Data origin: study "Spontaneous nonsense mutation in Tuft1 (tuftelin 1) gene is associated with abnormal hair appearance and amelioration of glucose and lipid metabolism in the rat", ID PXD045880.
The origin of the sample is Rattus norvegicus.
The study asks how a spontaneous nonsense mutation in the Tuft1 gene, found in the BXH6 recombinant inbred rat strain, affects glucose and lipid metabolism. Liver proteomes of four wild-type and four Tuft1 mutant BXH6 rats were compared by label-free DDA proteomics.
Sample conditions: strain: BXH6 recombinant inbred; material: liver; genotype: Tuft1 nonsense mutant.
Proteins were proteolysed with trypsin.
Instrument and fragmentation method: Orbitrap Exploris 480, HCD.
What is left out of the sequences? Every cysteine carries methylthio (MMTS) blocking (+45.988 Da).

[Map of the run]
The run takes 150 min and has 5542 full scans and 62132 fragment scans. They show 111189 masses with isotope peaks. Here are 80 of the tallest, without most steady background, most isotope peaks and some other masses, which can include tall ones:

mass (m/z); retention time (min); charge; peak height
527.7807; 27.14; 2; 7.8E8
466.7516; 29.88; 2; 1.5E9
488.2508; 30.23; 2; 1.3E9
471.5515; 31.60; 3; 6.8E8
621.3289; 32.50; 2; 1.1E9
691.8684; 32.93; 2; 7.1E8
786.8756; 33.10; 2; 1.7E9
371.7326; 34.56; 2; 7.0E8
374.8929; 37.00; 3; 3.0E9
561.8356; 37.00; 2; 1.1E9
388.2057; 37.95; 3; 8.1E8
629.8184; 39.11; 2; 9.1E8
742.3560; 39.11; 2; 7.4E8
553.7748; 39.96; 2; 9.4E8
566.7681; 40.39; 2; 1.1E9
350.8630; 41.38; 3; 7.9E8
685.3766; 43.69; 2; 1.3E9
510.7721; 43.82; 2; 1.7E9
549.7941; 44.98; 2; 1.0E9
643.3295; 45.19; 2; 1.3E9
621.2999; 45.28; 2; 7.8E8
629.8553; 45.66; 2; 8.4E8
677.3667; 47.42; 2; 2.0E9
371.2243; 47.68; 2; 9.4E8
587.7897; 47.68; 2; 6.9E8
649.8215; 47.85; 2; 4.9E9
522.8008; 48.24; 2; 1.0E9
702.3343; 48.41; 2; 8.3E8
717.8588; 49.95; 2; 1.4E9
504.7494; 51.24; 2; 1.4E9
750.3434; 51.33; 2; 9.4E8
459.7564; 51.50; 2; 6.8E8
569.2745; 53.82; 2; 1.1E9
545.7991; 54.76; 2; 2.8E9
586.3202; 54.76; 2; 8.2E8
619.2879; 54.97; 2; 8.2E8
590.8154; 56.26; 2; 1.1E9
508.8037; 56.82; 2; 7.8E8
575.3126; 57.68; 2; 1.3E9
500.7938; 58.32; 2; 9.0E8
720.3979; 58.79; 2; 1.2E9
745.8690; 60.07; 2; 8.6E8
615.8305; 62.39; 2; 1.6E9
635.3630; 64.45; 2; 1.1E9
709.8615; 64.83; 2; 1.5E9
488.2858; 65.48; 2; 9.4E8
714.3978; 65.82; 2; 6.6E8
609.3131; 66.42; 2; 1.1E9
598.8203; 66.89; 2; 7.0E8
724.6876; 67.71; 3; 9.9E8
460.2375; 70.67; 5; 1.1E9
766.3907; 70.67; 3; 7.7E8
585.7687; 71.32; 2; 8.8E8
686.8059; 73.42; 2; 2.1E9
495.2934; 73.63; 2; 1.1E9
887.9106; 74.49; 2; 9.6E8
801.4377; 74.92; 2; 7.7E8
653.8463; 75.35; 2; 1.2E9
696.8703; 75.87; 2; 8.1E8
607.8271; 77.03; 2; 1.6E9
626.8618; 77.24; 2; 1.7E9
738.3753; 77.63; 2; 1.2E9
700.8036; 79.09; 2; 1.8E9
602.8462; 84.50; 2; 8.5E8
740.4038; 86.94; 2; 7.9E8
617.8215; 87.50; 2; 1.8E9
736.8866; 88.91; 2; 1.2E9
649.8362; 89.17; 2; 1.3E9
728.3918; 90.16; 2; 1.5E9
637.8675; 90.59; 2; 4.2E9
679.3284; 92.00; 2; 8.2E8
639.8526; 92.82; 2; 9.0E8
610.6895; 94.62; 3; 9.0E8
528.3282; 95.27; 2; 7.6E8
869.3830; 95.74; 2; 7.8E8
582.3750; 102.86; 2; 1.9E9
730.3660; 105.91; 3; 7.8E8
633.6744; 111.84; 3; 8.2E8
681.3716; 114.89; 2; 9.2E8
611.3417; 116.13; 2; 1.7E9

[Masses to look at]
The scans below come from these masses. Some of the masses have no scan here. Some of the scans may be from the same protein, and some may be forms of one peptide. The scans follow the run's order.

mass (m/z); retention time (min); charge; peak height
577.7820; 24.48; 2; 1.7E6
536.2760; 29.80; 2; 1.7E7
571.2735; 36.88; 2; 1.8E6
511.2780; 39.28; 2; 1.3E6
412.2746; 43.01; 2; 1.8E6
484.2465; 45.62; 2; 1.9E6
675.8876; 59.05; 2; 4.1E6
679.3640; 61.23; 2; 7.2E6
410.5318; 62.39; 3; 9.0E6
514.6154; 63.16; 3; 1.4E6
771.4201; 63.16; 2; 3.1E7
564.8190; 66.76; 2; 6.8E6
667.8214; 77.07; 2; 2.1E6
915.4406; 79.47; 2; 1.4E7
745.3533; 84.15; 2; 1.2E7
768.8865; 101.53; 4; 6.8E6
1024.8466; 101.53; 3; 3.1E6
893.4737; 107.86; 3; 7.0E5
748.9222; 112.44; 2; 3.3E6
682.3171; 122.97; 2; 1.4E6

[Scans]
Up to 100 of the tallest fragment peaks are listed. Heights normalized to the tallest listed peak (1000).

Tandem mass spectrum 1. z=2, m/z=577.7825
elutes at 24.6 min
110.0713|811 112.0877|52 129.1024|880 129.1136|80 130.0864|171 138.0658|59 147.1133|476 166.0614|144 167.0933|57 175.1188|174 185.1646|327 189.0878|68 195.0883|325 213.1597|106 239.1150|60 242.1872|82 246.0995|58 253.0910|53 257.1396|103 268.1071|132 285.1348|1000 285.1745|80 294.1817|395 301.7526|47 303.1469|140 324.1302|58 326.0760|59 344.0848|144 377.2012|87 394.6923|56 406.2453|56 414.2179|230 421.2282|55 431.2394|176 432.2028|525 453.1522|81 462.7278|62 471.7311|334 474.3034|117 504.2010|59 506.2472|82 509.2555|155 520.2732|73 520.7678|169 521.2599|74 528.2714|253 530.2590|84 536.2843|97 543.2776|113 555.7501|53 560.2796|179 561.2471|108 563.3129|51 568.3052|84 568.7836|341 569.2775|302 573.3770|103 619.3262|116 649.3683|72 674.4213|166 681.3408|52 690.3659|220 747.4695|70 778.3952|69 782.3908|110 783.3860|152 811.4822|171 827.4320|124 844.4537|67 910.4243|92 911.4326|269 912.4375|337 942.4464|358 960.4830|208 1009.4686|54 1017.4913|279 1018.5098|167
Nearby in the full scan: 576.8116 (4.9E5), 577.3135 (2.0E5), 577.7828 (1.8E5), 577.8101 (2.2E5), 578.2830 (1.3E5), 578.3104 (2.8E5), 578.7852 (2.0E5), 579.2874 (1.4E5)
Fragment assignments: 110.0713 (H immonium) | 568.7836 (precursor-H2O++) | 471.7311 (y8-H2O++) | 195.0883 (b2) | 569.2775 (precursor-NH3++) | 1017.4913 (y9) | 960.4830 (y8) | 175.1188 (y1) | 811.4822 (y7) | 674.4213 (y6) | 509.2555 (y9++) | 344.0848 (b3) | 474.3034 (y4) | 573.3770 (y5) | 129.1136 (R immonium) | 326.0760 (b3-H2O) | 167.0933 (a2) | 406.2453 (y7++) | 112.0877 (R-NH3 immonium)
Candidates:
* HGCHTVIVSR | 99%
Likely interfering peptide: VIDHAIETEK, charge 2, m/z 577.81; its peaks: 147.1133 (y1) | 213.1597 (b2) | 377.2012 (y3) | 506.2472 (y4) | 536.2843 (b5) | 649.3683 (b6) | 690.3659 (y6) | 827.4320 (y7)

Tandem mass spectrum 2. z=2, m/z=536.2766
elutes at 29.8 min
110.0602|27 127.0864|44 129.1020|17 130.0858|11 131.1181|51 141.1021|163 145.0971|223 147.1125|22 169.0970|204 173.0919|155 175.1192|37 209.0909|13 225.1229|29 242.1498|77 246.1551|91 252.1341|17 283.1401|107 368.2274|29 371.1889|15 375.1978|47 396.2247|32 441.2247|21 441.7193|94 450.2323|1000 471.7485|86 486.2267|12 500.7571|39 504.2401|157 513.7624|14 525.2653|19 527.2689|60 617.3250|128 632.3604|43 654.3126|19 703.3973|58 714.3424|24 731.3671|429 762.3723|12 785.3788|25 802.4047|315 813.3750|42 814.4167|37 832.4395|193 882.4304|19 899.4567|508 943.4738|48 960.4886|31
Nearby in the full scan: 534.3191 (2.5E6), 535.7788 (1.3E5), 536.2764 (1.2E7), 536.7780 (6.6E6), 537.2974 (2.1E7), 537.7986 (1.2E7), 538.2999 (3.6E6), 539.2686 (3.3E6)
Fragment assignments: 450.2323 (y8++) | 899.4567 (y8) | 731.3671 (y6) | 802.4047 (y7) | 145.0971 (a2) | 169.0970 (int. PA) | 141.1021 (int. PA-CO) | 504.2401 (y4) | 173.0919 (b2) | 617.3250 (y5) | 283.1401 (int. PAN) | 441.7193 (y8-NH3++) | 246.1551 (y2) | 242.1498 (a3) | 527.2689 (precursor-H2O++) | 375.1978 (y3) | 500.7571 (y9++) | 175.1192 (y1) | 396.2247 (int. PANL) | 785.3788 (y7-NH3) | 714.3424 (y6-NH3) | 441.2247 (y8-H2O++) | 654.3126 (int. PANLEE) | 525.2653 (int. PANLE) | 882.4304 (y8-NH3) | 252.1341 (b3-H2O) | 486.2267 (y4-H2O)
Candidates:
* ATPANLEEAR | 99%

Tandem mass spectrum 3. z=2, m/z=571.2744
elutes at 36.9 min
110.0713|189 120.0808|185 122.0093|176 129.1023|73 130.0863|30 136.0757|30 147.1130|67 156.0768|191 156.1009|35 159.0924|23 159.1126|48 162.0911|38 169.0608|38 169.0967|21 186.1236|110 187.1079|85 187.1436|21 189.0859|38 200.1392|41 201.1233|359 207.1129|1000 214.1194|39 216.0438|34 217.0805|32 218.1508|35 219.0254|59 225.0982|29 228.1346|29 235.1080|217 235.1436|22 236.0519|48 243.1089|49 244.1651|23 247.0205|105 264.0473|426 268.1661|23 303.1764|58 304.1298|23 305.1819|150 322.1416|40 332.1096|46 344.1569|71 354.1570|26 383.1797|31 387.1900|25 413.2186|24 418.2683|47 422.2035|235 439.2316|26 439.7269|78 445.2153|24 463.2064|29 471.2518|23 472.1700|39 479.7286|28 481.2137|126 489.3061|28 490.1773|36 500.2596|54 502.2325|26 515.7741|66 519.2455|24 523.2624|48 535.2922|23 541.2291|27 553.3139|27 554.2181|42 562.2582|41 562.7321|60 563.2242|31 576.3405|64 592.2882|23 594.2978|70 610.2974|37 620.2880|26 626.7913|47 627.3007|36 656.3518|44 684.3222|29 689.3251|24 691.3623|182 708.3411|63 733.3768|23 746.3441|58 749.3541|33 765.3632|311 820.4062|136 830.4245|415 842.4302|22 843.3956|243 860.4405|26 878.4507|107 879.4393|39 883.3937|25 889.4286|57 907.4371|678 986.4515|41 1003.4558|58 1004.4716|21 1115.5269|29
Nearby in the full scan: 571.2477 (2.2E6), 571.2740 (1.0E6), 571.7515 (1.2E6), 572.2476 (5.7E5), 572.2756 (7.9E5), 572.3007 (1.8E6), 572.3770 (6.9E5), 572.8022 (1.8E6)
Fragment assignments: 207.1129 (a2) | 907.4371 (y9) | 201.1233 (y2-NH3) | 235.1080 (b2) | 120.0808 (F immonium) | 691.3623 (y7) | 305.1819 (y3) | 820.4062 (y8) | 129.1023 (y1-H2O) | 147.1130 (y1) | 576.3405 (y6) | 889.4286 (y9-H2O) | 418.2683 (y4) | 332.1096 (int. SED) | 200.1392 (y2-H2O) | 322.1416 (b3) | 218.1508 (y2) | 130.0863 (y1-NH3) | 489.3061 (y5) | 387.1900 (int. DSAI) | 445.2153 (y9-H2O++) | 519.2455 (y10-NH3++) | 304.1298 (b3-H2O)
Candidates:
* SFSEDSAISAK | 99%

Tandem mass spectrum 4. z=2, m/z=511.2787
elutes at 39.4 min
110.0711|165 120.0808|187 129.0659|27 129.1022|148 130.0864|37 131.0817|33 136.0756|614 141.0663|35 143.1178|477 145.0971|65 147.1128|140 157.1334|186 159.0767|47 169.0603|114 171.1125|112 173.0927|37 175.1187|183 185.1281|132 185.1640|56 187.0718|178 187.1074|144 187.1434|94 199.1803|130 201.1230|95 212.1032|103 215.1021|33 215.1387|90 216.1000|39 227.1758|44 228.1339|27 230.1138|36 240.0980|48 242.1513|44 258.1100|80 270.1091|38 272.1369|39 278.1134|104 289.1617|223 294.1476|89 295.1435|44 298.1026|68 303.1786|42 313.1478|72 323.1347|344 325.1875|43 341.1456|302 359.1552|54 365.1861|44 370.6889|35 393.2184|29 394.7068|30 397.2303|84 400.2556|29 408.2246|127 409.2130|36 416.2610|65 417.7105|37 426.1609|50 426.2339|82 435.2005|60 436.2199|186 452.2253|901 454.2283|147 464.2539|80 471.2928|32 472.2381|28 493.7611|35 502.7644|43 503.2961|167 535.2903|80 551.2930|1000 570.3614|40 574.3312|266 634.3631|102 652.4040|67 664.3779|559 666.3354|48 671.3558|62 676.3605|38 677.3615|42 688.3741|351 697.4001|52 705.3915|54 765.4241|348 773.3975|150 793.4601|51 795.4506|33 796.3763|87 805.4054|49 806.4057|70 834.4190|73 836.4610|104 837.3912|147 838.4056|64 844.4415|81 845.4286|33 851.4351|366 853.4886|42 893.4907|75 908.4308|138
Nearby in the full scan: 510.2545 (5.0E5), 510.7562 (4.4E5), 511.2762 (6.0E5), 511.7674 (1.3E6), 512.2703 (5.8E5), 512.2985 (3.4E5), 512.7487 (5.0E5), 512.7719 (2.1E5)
Fragment assignments: 136.0756 (Y immonium) | 143.1178 (a2) | 851.4351 (y7) | 688.3741 (y6) | 574.3312 (y5) | 175.1187 (y1) | 503.2961 (y4) | 171.1125 (b2) | 416.2610 (y3) | 502.7644 (precursor-NH3++) | 303.1786 (y2) | 417.7105 (y7-NH3++)
Candidates:
* GIYNASLQR | 99%
Likely interfering peptide: EGATLVYGGR, charge 2, m/z 511.77; its peaks: 187.0718 (b2) | 258.1100 (b3) | 289.1617 (y3) | 359.1552 (b4) | 452.2253 (y4) | 472.2381 (b5) | 551.2930 (y5) | 664.3779 (y6) | 765.4241 (y7) | 836.4610 (y8)

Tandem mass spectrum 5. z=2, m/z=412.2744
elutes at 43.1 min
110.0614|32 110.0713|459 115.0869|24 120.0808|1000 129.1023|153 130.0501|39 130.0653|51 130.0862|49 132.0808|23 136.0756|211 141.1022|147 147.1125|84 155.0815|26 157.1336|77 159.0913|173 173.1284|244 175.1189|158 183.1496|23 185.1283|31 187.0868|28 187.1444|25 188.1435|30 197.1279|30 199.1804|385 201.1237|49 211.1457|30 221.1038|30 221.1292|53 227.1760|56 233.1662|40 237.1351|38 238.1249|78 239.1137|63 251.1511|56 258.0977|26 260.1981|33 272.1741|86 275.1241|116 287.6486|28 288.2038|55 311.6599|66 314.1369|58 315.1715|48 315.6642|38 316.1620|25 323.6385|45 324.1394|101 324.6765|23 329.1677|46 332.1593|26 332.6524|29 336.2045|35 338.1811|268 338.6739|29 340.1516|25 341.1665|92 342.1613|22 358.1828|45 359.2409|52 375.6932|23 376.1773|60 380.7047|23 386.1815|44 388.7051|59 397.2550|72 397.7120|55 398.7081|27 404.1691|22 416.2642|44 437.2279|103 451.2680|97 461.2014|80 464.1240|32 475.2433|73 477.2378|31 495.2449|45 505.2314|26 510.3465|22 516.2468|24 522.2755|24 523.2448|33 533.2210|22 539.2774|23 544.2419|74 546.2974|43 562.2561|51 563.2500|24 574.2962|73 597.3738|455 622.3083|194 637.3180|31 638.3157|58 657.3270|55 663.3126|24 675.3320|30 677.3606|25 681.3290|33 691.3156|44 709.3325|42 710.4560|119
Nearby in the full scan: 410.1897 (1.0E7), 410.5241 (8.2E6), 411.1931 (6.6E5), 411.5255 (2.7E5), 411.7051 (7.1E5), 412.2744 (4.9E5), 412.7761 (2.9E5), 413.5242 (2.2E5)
Fragment assignments: 110.0713 (H immonium) | 597.3738 (y5) | 199.1804 (a2) | 338.1811 (int. SIH) | 129.1023 (y1-H2O) | 710.4560 (y6) | 451.2680 (int. ISIH) | 147.1125 (y1) | 397.2550 (y3) | 227.1760 (b2) | 130.0862 (y1-NH3) | 260.1981 (y2) | 510.3465 (y4)
Candidates:
* LISIHIK | 95%

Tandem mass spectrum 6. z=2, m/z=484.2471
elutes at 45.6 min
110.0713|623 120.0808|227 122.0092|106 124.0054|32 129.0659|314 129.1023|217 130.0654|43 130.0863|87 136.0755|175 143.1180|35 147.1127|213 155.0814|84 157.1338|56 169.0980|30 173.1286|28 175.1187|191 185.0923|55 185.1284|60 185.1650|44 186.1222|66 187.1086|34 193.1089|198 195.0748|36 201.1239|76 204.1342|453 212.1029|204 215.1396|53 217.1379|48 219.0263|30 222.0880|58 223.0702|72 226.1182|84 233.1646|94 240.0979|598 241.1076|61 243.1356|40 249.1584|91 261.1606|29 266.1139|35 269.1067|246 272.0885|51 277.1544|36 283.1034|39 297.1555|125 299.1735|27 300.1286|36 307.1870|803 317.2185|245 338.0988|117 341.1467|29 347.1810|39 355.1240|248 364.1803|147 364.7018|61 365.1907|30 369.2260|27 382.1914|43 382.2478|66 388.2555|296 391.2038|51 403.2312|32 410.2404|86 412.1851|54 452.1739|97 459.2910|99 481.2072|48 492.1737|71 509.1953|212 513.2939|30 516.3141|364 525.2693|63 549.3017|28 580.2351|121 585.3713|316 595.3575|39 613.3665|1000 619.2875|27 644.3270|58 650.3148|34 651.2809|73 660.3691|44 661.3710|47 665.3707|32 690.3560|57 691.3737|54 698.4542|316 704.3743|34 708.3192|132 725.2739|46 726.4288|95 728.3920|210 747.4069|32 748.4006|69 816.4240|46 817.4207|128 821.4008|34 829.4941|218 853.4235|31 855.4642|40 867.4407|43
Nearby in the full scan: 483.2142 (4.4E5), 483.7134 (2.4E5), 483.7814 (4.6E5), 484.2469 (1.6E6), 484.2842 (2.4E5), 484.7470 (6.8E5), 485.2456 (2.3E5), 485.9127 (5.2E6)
Fragment assignments: 613.3665 (y7) | 307.1870 (y7++) | 240.0979 (b2) | 204.1342 (y2) | 516.3141 (y6) | 129.0659 (int. GA) | 388.2555 (y4) | 355.1240 (b3) | 317.2185 (y3) | 129.1023 (y1-H2O) | 147.1127 (y1) | 509.1953 (b5) | 728.3920 (y8) | 212.1029 (a2) | 297.1555 (int. PGAA) | 580.2351 (b6) | 338.0988 (b3-NH3) | 459.2910 (y5) | 452.1739 (b4) | 130.0863 (y1-NH3) | 410.2404 (int. PGAAL) | 226.1182 (int. PGA) | 155.0814 (int. PG) | 223.0702 (b2-NH3) | 492.1737 (b5-NH3) | 186.1222 (y2-H2O) | 364.7018 (y8++) | 185.1284 (int. AL) | 222.0880 (b2-H2O) | 157.1338 (int. AL-CO) | 481.2072 (a5) | 187.1086 (y2-NH3) | 341.1467 (int. QDP)
Candidates:
* [-17.0265]-QQDPGAALGK | 99%
Likely interfering peptide: HMLPTVLR, charge 2, m/z 483.78; its peaks: 175.1187 (y1) | 269.1067 (b2) | 382.1914 (b3) | 585.3713 (y5) | 698.4542 (y6) | 829.4941 (y7)

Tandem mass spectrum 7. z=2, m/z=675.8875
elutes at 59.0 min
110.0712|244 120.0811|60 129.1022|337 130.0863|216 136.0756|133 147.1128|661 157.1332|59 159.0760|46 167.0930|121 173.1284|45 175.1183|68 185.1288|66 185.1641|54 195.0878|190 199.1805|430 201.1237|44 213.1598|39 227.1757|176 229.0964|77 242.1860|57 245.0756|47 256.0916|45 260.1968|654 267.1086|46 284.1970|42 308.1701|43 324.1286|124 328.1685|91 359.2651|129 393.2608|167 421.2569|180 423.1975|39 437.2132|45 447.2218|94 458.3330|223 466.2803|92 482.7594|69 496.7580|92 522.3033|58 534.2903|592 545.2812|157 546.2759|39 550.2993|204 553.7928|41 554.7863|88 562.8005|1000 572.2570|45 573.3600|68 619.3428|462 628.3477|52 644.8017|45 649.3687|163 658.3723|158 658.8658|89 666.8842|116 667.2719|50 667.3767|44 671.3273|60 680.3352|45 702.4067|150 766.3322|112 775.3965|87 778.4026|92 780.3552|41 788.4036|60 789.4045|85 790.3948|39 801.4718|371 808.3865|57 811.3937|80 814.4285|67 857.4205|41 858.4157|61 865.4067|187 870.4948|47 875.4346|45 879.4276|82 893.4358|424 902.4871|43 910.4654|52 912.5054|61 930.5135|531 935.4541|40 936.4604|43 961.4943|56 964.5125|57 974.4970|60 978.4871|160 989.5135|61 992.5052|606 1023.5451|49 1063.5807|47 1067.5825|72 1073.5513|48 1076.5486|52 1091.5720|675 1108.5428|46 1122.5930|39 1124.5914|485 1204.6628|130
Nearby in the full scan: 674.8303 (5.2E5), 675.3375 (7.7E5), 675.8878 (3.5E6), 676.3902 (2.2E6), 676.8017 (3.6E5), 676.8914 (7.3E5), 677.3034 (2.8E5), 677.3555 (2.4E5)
Fragment assignments: 562.8005 (y10++) | 1091.5720 (b10) | 147.1128 (y1) | 260.1968 (y2) | 992.5052 (b9) | 534.2903 (y9++) | 930.5135 (y8) | 1124.5914 (y10) | 619.3428 (y11++) | 199.1805 (a2) | 893.4358 (b8) | 801.4718 (y7) | 129.1022 (y1-H2O) | 110.0712 (H immonium) | 458.3330 (y4) | 130.0863 (y1-NH3) | 550.2993 (b5) | 195.0878 (int. GH) | 421.2569 (b4) | 227.1757 (b2) | 393.2608 (a4) | 649.3687 (b6) | 702.4067 (y6) | 1204.6628 (b11) | 359.2651 (y3) | 324.1286 (int. GHE) | 167.0930 (int. GH-CO) | 666.8842 (precursor-H2O++) | 447.2218 (b8++) | 496.7580 (b9++) | 778.4026 (b7) | 1067.5825 (y9) | 573.3600 (y5) | 912.5054 (y8-H2O) | 974.4970 (b9-H2O) | 522.3033 (a5) | 242.1860 (y2-H2O) | 964.5125 (a9) | 185.1641 (int. VI-CO) | 1063.5807 (a10) | 245.0756 (int. ED) | 267.1086 (int. HE) | 437.2132 (int. LGHE) | 667.3767 (precursor-NH3++) | 308.1701 (int. LGH) | 284.1970 (b3) | 553.7928 (y10-H2O++) | 213.1598 (int. VI) | 423.1975 (int. GHEV)
Candidates:
* LLGHEVEDVVIK | 99%

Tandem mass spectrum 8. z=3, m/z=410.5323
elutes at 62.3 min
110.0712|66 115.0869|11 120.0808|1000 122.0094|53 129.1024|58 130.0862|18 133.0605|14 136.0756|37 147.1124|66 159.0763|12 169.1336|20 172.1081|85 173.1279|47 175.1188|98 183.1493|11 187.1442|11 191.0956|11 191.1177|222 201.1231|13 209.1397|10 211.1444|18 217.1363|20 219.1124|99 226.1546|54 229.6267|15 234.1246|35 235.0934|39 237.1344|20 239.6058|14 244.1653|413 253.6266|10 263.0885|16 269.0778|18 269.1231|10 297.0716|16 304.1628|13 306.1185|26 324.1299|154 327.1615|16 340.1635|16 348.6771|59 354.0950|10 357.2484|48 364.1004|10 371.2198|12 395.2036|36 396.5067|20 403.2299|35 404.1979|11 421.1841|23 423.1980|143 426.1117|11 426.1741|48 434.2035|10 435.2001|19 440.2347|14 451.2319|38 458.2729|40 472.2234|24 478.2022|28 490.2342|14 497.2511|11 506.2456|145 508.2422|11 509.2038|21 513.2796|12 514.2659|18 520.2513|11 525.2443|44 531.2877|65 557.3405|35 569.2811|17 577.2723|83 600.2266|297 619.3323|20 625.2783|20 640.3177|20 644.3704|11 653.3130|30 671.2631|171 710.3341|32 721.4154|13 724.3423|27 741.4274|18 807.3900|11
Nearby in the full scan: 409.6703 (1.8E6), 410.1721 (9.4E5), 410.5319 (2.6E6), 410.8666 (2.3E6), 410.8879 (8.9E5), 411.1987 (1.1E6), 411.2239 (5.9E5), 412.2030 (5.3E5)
Fragment assignments: 120.0808 (F immonium) | 244.1653 (y2) | 324.1299 (b3) | 506.2456 (y4) | 423.1980 (b4) | 577.2723 (b6) | 110.0712 (H immonium) | 147.1124 (y1) | 129.1024 (y1-H2O) | 226.1546 (y2-H2O) | 357.2484 (y3) | 235.0934 (int. CL-CO) | 395.2036 (a4) | 710.3341 (y6) | 653.3130 (y5) | 724.3423 (b7) | 306.1185 (b3-H2O) | 237.1344 (int. HV) | 130.0862 (y1-NH3) | 211.1444 (int. LP) | 269.0778 (int. FC-CO) | 327.1615 (y5++) | 297.0716 (int. FC) | 263.0885 (int. CL) | 159.0763 (a2) | 404.1979 (y7++) | 183.1493 (int. LP-CO) | 520.2513 (b5) | 807.3900 (y7) | 209.1397 (int. HV-CO) | 253.6266 (y4++) | 354.0950 (int. GFC)
Candidates:
* GEHVPGFCLPK | 99%

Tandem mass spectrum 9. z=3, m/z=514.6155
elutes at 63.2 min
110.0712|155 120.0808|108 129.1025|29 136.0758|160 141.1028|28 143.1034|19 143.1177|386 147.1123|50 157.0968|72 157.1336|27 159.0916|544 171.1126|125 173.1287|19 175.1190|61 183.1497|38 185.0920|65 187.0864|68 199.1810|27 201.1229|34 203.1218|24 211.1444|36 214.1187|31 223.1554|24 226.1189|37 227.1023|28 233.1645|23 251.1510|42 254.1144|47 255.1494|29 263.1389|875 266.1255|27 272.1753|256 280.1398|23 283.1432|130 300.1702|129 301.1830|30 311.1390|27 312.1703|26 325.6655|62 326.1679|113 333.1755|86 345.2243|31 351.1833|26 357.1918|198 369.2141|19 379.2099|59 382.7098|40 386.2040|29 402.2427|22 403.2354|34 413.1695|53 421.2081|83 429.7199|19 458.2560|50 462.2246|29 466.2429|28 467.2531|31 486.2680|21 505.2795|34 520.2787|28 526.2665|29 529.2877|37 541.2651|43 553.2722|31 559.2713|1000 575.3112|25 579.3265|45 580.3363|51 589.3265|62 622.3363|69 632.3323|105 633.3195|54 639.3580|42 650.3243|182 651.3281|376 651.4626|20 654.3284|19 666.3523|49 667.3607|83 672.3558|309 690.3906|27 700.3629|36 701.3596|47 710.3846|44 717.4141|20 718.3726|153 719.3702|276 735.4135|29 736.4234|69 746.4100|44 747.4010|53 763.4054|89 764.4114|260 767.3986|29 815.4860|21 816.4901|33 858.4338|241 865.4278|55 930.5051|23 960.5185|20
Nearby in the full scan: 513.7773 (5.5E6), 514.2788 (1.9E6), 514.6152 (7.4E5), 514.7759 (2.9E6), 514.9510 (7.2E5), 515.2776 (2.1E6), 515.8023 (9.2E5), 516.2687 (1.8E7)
Fragment assignments: 719.3702 (y7) | 283.1432 (b3-H2O) | 632.3323 (y6) | 175.1190 (y1) | 701.3596 (y7-H2O) | 710.3846 (b8) | 529.2877 (y11++) | 345.2243 (y3) | 214.1187 (b2) | 520.2787 (y11-H2O++) | 351.1833 (y7-H2O++) | 575.3112 (y5) | 960.5185 (y10)
Candidates:
* VNSLAPGAISGTEGLR | 90%

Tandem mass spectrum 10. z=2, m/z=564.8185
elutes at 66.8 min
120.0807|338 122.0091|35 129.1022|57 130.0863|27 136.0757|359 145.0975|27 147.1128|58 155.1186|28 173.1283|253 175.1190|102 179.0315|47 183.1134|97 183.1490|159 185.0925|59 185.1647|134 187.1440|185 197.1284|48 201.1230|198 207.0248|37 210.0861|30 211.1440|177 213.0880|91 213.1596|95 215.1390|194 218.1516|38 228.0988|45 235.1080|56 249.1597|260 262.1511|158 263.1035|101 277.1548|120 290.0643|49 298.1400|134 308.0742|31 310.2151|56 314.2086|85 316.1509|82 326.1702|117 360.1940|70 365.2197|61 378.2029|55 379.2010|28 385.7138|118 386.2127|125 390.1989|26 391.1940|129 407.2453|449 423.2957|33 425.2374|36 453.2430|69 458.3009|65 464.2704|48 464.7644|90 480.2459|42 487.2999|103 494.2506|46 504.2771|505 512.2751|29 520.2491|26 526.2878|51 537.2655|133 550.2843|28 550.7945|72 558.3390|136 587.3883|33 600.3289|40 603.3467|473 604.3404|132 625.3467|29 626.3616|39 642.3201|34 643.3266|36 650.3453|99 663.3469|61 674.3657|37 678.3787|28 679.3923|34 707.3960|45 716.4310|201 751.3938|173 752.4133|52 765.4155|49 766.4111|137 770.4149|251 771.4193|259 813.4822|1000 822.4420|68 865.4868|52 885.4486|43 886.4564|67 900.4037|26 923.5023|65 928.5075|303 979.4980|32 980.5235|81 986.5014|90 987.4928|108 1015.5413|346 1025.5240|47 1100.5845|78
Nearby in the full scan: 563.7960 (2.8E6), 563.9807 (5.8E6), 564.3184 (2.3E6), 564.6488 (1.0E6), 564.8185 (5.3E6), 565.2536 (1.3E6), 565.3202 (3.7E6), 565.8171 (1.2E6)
Fragment assignments: 813.4822 (y7) | 504.2771 (y4) | 603.3467 (y5) | 407.2453 (y7++) | 1015.5413 (y9) | 928.5075 (y8) | 173.1283 (a2) | 716.4310 (y6) | 201.1230 (b2) | 211.1440 (int. PL) | 183.1490 (int. PL-CO) | 262.1511 (y2) | 298.1400 (b3-H2O) | 185.1647 (int. LV-CO) | 391.1940 (y3) | 326.1702 (int. DPL) | 175.1190 (y1) | 183.1134 (b2-H2O) | 213.1596 (int. LV) | 213.0880 (int. DP) | 316.1509 (b3) | 185.0925 (int. DP-CO) | 310.2151 (int. PLV) | 526.2878 (b5) | 425.2374 (int. DPLV) | 423.2957 (int. PLVL)
Candidates:
* LSDPLVLESR | 99%

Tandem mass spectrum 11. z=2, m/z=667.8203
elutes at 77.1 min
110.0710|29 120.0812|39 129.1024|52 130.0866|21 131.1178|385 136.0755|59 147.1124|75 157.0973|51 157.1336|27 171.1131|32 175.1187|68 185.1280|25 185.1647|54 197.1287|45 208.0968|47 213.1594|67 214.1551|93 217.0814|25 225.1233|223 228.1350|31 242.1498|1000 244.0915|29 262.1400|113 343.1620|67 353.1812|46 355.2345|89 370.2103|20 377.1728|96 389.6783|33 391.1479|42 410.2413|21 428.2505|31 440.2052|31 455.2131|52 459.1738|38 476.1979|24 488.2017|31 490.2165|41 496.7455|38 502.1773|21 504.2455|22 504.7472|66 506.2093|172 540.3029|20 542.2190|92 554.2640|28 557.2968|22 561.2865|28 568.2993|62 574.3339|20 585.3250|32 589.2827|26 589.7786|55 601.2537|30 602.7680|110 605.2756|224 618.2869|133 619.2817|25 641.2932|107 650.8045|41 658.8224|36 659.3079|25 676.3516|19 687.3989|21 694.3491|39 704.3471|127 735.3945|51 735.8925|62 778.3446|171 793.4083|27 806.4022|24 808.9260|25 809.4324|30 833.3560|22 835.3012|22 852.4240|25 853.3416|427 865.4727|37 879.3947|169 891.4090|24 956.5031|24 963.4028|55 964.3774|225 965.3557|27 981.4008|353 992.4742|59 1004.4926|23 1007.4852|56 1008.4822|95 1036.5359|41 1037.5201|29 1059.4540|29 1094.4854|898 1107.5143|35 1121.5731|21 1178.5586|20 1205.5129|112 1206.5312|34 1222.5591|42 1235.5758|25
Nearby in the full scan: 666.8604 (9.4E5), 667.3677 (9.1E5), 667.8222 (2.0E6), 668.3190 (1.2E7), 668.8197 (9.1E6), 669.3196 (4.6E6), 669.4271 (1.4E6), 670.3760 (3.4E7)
Fragment assignments: 778.3446 (y6) | 879.3947 (y7) | 618.2869 (y11++) | 641.2932 (y5) | 542.2190 (y4) | 175.1187 (y1) | 343.1620 (b4) | 992.4742 (y8) | 589.7786 (y10++) | 129.1024 (a2) | 157.0973 (b2) | 120.0812 (F immonium) | 694.3491 (b7) | 496.7455 (y8++) | 658.8224 (precursor-H2O++) | 1107.5143 (y9) | 389.6783 (y6++) | 228.1350 (b3) | 440.2052 (y7++) | 110.0710 (H immonium) | 554.2640 (y9++) | 793.4083 (b8) | 659.3079 (precursor-NH3++) | 1235.5758 (y11) | 557.2968 (b6) | 1178.5586 (y10) | 676.3516 (b7-H2O)
Candidates:
* VGADLTHVFCAR | 99%
Likely interfering peptide: LQIQCVVEDDK, charge 2, m/z 668.32; its peaks: 147.1124 (y1) | 242.1498 (b2) | 262.1400 (y2) | 355.2345 (b3) | 506.2093 (y4) | 605.2756 (y5) | 704.3471 (y6) | 853.3416 (y7) | 981.4008 (y8) | 1094.4854 (y9)

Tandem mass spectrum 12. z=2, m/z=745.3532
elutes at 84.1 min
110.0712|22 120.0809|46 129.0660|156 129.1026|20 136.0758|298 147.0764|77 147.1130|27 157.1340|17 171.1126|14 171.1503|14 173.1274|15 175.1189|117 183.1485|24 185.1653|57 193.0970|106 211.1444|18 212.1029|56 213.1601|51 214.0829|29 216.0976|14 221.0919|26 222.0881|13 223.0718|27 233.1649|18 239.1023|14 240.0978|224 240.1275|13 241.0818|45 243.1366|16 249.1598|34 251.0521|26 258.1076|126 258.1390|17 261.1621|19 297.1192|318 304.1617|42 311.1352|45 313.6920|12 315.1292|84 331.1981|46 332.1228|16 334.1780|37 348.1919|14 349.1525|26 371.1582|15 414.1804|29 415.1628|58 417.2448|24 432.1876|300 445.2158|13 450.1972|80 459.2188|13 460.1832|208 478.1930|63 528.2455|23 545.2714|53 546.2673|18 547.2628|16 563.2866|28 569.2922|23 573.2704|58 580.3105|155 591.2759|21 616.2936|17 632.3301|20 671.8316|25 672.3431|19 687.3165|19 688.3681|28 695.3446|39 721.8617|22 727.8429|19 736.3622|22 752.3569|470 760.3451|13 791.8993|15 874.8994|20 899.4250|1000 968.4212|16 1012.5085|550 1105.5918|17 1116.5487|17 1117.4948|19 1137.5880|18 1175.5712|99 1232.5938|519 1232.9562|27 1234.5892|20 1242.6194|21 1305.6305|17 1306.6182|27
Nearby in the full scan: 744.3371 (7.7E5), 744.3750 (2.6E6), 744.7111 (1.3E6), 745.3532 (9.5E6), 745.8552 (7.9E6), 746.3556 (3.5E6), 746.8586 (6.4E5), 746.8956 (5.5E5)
Fragment assignments: 899.4250 (y7) | 1012.5085 (y8) | 1232.5938 (y10) | 752.3569 (y6) | 297.1192 (b3-H2O) | 136.0758 (Y immonium) | 240.0978 (b2-H2O) | 460.1832 (b4-H2O) | 580.3105 (y4) | 258.1076 (b2) | 175.1189 (y1) | 193.0970 (int. GY-CO) | 1175.5712 (y9) | 315.1292 (b3) | 450.1972 (a4) | 478.1930 (b4) | 573.2704 (b5-H2O) | 120.0809 (F immonium) | 241.0818 (b2-NH3) | 304.1617 (y2) | 334.1780 (int. GYI) | 563.2866 (y4-NH3) | 221.0919 (int. GY) | 349.1525 (int. QGY) | 417.2448 (y3) | 591.2759 (b5) | 261.1621 (int. IF) | 233.1649 (int. IF-CO)
Candidates:
* EQGYIFGDYIER | 99%

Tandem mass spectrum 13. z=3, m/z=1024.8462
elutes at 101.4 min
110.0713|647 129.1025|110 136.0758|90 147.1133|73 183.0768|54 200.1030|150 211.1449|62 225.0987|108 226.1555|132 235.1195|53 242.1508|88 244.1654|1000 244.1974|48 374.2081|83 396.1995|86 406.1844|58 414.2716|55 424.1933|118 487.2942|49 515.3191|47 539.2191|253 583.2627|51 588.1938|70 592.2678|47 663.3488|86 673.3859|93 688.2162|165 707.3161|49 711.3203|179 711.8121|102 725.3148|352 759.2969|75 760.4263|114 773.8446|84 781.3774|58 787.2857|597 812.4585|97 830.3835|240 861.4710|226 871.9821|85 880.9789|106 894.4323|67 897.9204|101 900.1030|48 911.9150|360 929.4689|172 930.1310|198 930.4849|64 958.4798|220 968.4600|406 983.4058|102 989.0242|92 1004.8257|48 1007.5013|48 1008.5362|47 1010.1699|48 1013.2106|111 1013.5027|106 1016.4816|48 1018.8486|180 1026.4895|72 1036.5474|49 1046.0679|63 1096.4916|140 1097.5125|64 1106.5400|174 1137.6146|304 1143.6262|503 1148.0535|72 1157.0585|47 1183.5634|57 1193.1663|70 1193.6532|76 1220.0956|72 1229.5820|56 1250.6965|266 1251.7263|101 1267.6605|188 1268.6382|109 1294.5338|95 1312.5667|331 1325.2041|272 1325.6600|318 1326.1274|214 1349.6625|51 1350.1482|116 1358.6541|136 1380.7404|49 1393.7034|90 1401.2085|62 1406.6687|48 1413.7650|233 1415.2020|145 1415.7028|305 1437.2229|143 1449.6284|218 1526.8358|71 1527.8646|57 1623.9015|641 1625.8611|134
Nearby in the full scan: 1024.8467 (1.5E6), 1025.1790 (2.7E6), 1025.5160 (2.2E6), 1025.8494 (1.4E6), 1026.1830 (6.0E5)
Fragment assignments: 244.1654 (y2) | 110.0713 (H immonium) | 1623.9015 (y15) | 787.2857 (b7) | 1143.6262 (y21++) | 968.4600 (b17++) | 911.9150 (b16++) | 725.3148 (b13++) | 1312.5667 (b12) | 1415.7028 (b26++ iso1) | 1137.6146 (y11) | 1250.6965 (y12) | 539.2191 (b5) | 830.3835 (b15++) | 1413.7650 (y13) | 861.4710 (y9) | 958.4798 (y26+++) | 1449.6284 (b13) | 1267.6605 (y23++) | 1018.8486 (precursor-H2O+++) | 1106.5400 (b19++) | 929.4689 (y25+++) | 688.2162 (b6) | 200.1030 (b2) | 1415.2020 (b26++) | 1437.2229 (y26++) | 1096.4916 (b10) | 1358.6541 (b25++) | 226.1555 (y2-H2O) | 424.1933 (b4) | 1350.1482 (b25-NH3++) | 760.4263 (y8) | 129.1025 (y1-H2O) | 225.0987 (int. SH) | 880.9789 (y16++) | 983.4058 (b9) | 812.4585 (y15++) | 673.3859 (y7) | 989.0242 (y18++) | 1393.7034 (y25++) | 136.0758 (Y immonium) | 663.3488 (int. PVLSEH) | 396.1995 (a4) | 871.9821 (y16-H2O++) | 773.8446 (b14++) | 374.2081 (int. PLY) | 759.2969 (a7) | 147.1133 (y1) | 1148.0535 (b20-H2O++) | 1220.0956 (b22-H2O++) | 1526.8358 (y14) | 1193.1663 (y22++) | 1097.5125 (b19-H2O++) | 211.1449 (int. PL) | 406.1844 (b4-H2O) | 414.2716 (y4) | 183.0768 (b2-NH3) | 235.1195 (int. HP) | 583.2627 (b11-H2O++) | 487.2942 (int. PLYI) | 1036.5474 (y19-H2O++) | 1007.5013 (y10-NH3) | 1016.4816 (b18-NH3++) | 1406.6687 (b26-NH3++) | 592.2678 (b11++) | 515.3191 (y5) | 1157.0585 (b20++)
Candidates:
* AQSHDCVPVLSEHPLYILYTSGTTGLPK | 99%

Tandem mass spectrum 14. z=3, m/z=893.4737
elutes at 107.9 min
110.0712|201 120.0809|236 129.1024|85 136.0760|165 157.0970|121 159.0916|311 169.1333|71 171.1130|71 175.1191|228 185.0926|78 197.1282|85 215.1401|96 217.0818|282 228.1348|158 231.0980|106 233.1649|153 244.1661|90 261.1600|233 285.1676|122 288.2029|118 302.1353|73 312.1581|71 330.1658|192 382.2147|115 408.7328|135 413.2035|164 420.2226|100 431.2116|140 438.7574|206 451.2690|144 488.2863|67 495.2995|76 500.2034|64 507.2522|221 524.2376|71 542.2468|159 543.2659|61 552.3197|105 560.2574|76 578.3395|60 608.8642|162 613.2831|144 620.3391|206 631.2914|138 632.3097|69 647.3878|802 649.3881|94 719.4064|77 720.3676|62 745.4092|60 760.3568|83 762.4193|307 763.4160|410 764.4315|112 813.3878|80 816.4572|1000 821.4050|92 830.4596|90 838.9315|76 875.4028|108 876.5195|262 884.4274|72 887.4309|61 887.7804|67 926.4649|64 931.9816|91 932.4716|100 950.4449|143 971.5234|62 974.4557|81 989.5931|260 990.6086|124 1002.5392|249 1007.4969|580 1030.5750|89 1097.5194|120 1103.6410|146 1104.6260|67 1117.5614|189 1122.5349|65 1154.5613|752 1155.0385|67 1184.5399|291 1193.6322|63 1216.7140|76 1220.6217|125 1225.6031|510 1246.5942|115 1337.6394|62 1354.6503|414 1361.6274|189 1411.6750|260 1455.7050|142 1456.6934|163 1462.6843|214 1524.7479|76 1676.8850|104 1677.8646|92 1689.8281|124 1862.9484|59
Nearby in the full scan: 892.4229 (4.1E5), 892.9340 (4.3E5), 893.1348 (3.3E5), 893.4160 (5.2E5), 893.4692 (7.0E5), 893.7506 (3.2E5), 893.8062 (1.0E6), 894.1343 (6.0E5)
Fragment assignments: 816.4572 (y8) | 763.4160 (b7) | 159.0916 (W immonium) | 876.5195 (b8) | 989.5931 (b9) | 1002.5392 (y9) | 175.1191 (y1) | 507.2522 (y5) | 1462.6843 (y13) | 620.3391 (y6) | 438.7574 (b8++) | 330.1658 (int. LTD) | 1361.6274 (y12) | 1117.5614 (y10) | 608.8642 (b11++) | 1103.6410 (b10) | 408.7328 (y8++) | 1689.8281 (y15) | 285.1676 (b2) | 382.2147 (b3) | 1246.5942 (y11) | 552.3197 (b10++) | 1676.8850 (b15) | 420.2226 (y4) | 649.3881 (b6) | 931.9816 (b16++) | 719.4064 (y7) | 495.2995 (b9++) | 1216.7140 (b11) | 838.9315 (b15++) | 312.1581 (int. LTD-H2O) | 887.7804 (precursor-NH3+++) | 578.3395 (b5) | 745.4092 (b7-H2O) | 1862.9484 (b16)
Candidates:
* RQPPVANLINLTDEDWPVLSSGTR | 99%

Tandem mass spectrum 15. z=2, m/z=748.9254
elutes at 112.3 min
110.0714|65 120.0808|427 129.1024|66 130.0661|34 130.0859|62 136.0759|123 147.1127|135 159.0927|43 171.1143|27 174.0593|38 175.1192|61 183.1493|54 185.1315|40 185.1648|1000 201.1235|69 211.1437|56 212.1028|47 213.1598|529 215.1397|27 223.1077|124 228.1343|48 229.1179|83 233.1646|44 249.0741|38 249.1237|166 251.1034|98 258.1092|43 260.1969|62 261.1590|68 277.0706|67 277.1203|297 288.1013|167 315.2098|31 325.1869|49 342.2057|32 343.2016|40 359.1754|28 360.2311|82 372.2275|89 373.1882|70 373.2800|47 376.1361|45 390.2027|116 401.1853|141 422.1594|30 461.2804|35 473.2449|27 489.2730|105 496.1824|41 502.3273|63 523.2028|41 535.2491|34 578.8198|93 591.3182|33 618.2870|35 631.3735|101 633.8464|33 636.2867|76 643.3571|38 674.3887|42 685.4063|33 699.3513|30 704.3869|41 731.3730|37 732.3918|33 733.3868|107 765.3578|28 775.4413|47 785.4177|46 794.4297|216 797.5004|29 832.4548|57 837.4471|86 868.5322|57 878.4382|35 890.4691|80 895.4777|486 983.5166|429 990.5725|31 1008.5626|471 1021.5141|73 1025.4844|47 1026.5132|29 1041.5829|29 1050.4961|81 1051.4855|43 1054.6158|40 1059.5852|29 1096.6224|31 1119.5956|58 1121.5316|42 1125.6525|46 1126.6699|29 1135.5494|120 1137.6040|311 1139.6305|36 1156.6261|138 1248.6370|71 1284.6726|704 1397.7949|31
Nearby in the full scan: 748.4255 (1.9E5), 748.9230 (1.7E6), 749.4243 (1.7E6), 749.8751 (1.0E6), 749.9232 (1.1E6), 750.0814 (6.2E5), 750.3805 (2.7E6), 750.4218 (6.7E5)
Fragment assignments: 185.1648 (a2) | 1284.6726 (y10) | 213.1598 (b2) | 895.4777 (y7) | 1008.5626 (y8) | 120.0808 (F immonium) | 1137.6040 (y9) | 277.1203 (int. FE) | 794.4297 (y6) | 249.1237 (int. FE-CO) | 147.1127 (y1) | 136.0759 (Y immonium) | 390.2027 (int. IFE) | 489.2730 (b4) | 360.2311 (b3) | 261.1590 (int. IF) | 129.1024 (y1-H2O) | 502.3273 (y4) | 130.0859 (y1-NH3) | 260.1969 (y2) | 1119.5956 (y9-H2O) | 373.2800 (y3) | 233.1646 (int. IF-CO) | 523.2028 (int. TYEE) | 422.1594 (int. YEE) | 215.1397 (int. LT)
Candidates:
* VIFELTYEELLK | 90%

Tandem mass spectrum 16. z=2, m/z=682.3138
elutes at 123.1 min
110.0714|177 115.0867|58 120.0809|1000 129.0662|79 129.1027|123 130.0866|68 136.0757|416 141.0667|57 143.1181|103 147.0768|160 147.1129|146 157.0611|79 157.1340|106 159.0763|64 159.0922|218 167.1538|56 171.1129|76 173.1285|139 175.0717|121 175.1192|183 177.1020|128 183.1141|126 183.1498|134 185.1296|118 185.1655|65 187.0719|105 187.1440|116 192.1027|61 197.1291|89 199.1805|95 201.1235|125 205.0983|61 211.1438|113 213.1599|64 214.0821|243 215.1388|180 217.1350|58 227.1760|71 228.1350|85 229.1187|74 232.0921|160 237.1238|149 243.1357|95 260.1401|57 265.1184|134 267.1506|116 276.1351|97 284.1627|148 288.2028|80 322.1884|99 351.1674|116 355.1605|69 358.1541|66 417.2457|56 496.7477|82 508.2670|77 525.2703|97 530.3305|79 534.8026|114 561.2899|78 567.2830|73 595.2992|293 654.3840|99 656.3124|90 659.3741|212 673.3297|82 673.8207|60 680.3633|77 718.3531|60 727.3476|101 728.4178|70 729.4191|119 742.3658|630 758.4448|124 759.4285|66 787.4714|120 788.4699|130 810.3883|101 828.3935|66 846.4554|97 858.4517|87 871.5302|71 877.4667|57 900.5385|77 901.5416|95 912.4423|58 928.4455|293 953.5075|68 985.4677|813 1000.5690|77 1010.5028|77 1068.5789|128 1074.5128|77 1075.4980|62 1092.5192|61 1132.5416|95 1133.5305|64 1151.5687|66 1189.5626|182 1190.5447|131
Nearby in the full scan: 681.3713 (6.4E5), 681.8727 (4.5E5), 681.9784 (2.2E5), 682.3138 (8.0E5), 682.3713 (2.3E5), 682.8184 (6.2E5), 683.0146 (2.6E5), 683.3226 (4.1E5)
Fragment assignments: 120.0809 (F immonium) | 985.4677 (y7) | 742.3658 (y5) | 928.4455 (y6) | 595.2992 (y4) | 214.0821 (b3-H2O) | 159.0922 (W immonium) | 175.1192 (y1) | 1189.5626 (y9) | 147.0768 (a2) | 232.0921 (b3) | 175.0717 (b2) | 322.1884 (y2) | 1132.5416 (y8) | 157.0611 (b2-H2O) | 508.2670 (y3)
Candidates:
* SSGFGWFSWFR | 99%

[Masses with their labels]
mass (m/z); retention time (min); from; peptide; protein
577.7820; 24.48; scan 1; HGCHTVIVSR; Decr2
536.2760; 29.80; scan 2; ATPANLEEAR; Itih3
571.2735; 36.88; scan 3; SFSEDSAISAK; Sec16b
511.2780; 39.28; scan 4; GIYNASLQR; Amine oxidase (Q7TP38)
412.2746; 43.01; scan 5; LISIHIK; Gcn1
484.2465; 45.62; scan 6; [-17.0265]-QQDPGAALGK; Acss3
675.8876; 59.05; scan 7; LLGHEVEDVVIK; Upf1
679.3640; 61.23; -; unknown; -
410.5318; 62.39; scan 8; GEHVPGFCLPK; Gcn1
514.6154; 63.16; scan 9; VNSLAPGAISGTEGLR; Decr2
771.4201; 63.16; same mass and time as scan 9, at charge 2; VNSLAPGAISGTEGLR; Decr2
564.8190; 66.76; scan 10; LSDPLVLESR; Sec16b
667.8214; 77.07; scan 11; VGADLTHVFCAR; Naxd
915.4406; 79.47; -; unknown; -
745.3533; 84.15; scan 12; EQGYIFGDYIER; Itih3
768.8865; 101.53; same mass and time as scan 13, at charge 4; AQSHDCVPVLSEHPLYILYTSGTTGLPK; Acss3
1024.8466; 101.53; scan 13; AQSHDCVPVLSEHPLYILYTSGTTGLPK; Acss3
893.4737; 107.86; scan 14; RQPPVANLINLTDEDWPVLSSGTR; Sec16b
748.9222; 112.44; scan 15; VIFELTYEELLK; Itih3
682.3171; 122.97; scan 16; SSGFGWFSWFR; Sec16b

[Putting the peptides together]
- Scans 1 and 9: 2 peptides of Peroxisomal 2,4-dienoyl-CoA reductase [(3E)-enoyl-CoA-producing] (Decr2, Q9Z2M4). These scans cover residues 51-60 and 203-218 of its 292 residues.
- Scans 2, 12 and 15: 3 peptides of Inter-alpha-trypsin inhibitor heavy chain H3 (Itih3, Q63416). These scans cover residues 150-161, 339-348 and 545-556 of its 887 residues.
- Scans 3, 10, 14 and 16: 4 peptides of Protein transport protein Sec16B (Sec16b, Q75N33). These scans cover residues 393-416, 673-682, 864-874 and 906-916 of its 1057 residues.
- Scans 5 and 8: 2 peptides of Stalled ribosome sensor GCN1 (Gcn1, F1LRI5). These scans cover residues 2248-2258 and 2374-2380 of its 2671 residues.
- Scans 6 and 13: 2 peptides of Acyl-CoA synthetase short-chain family member 3, mitochondrial (Acss3, A0A0G2K047). These scans cover residues 276-303 and 398-407 of its 683 residues.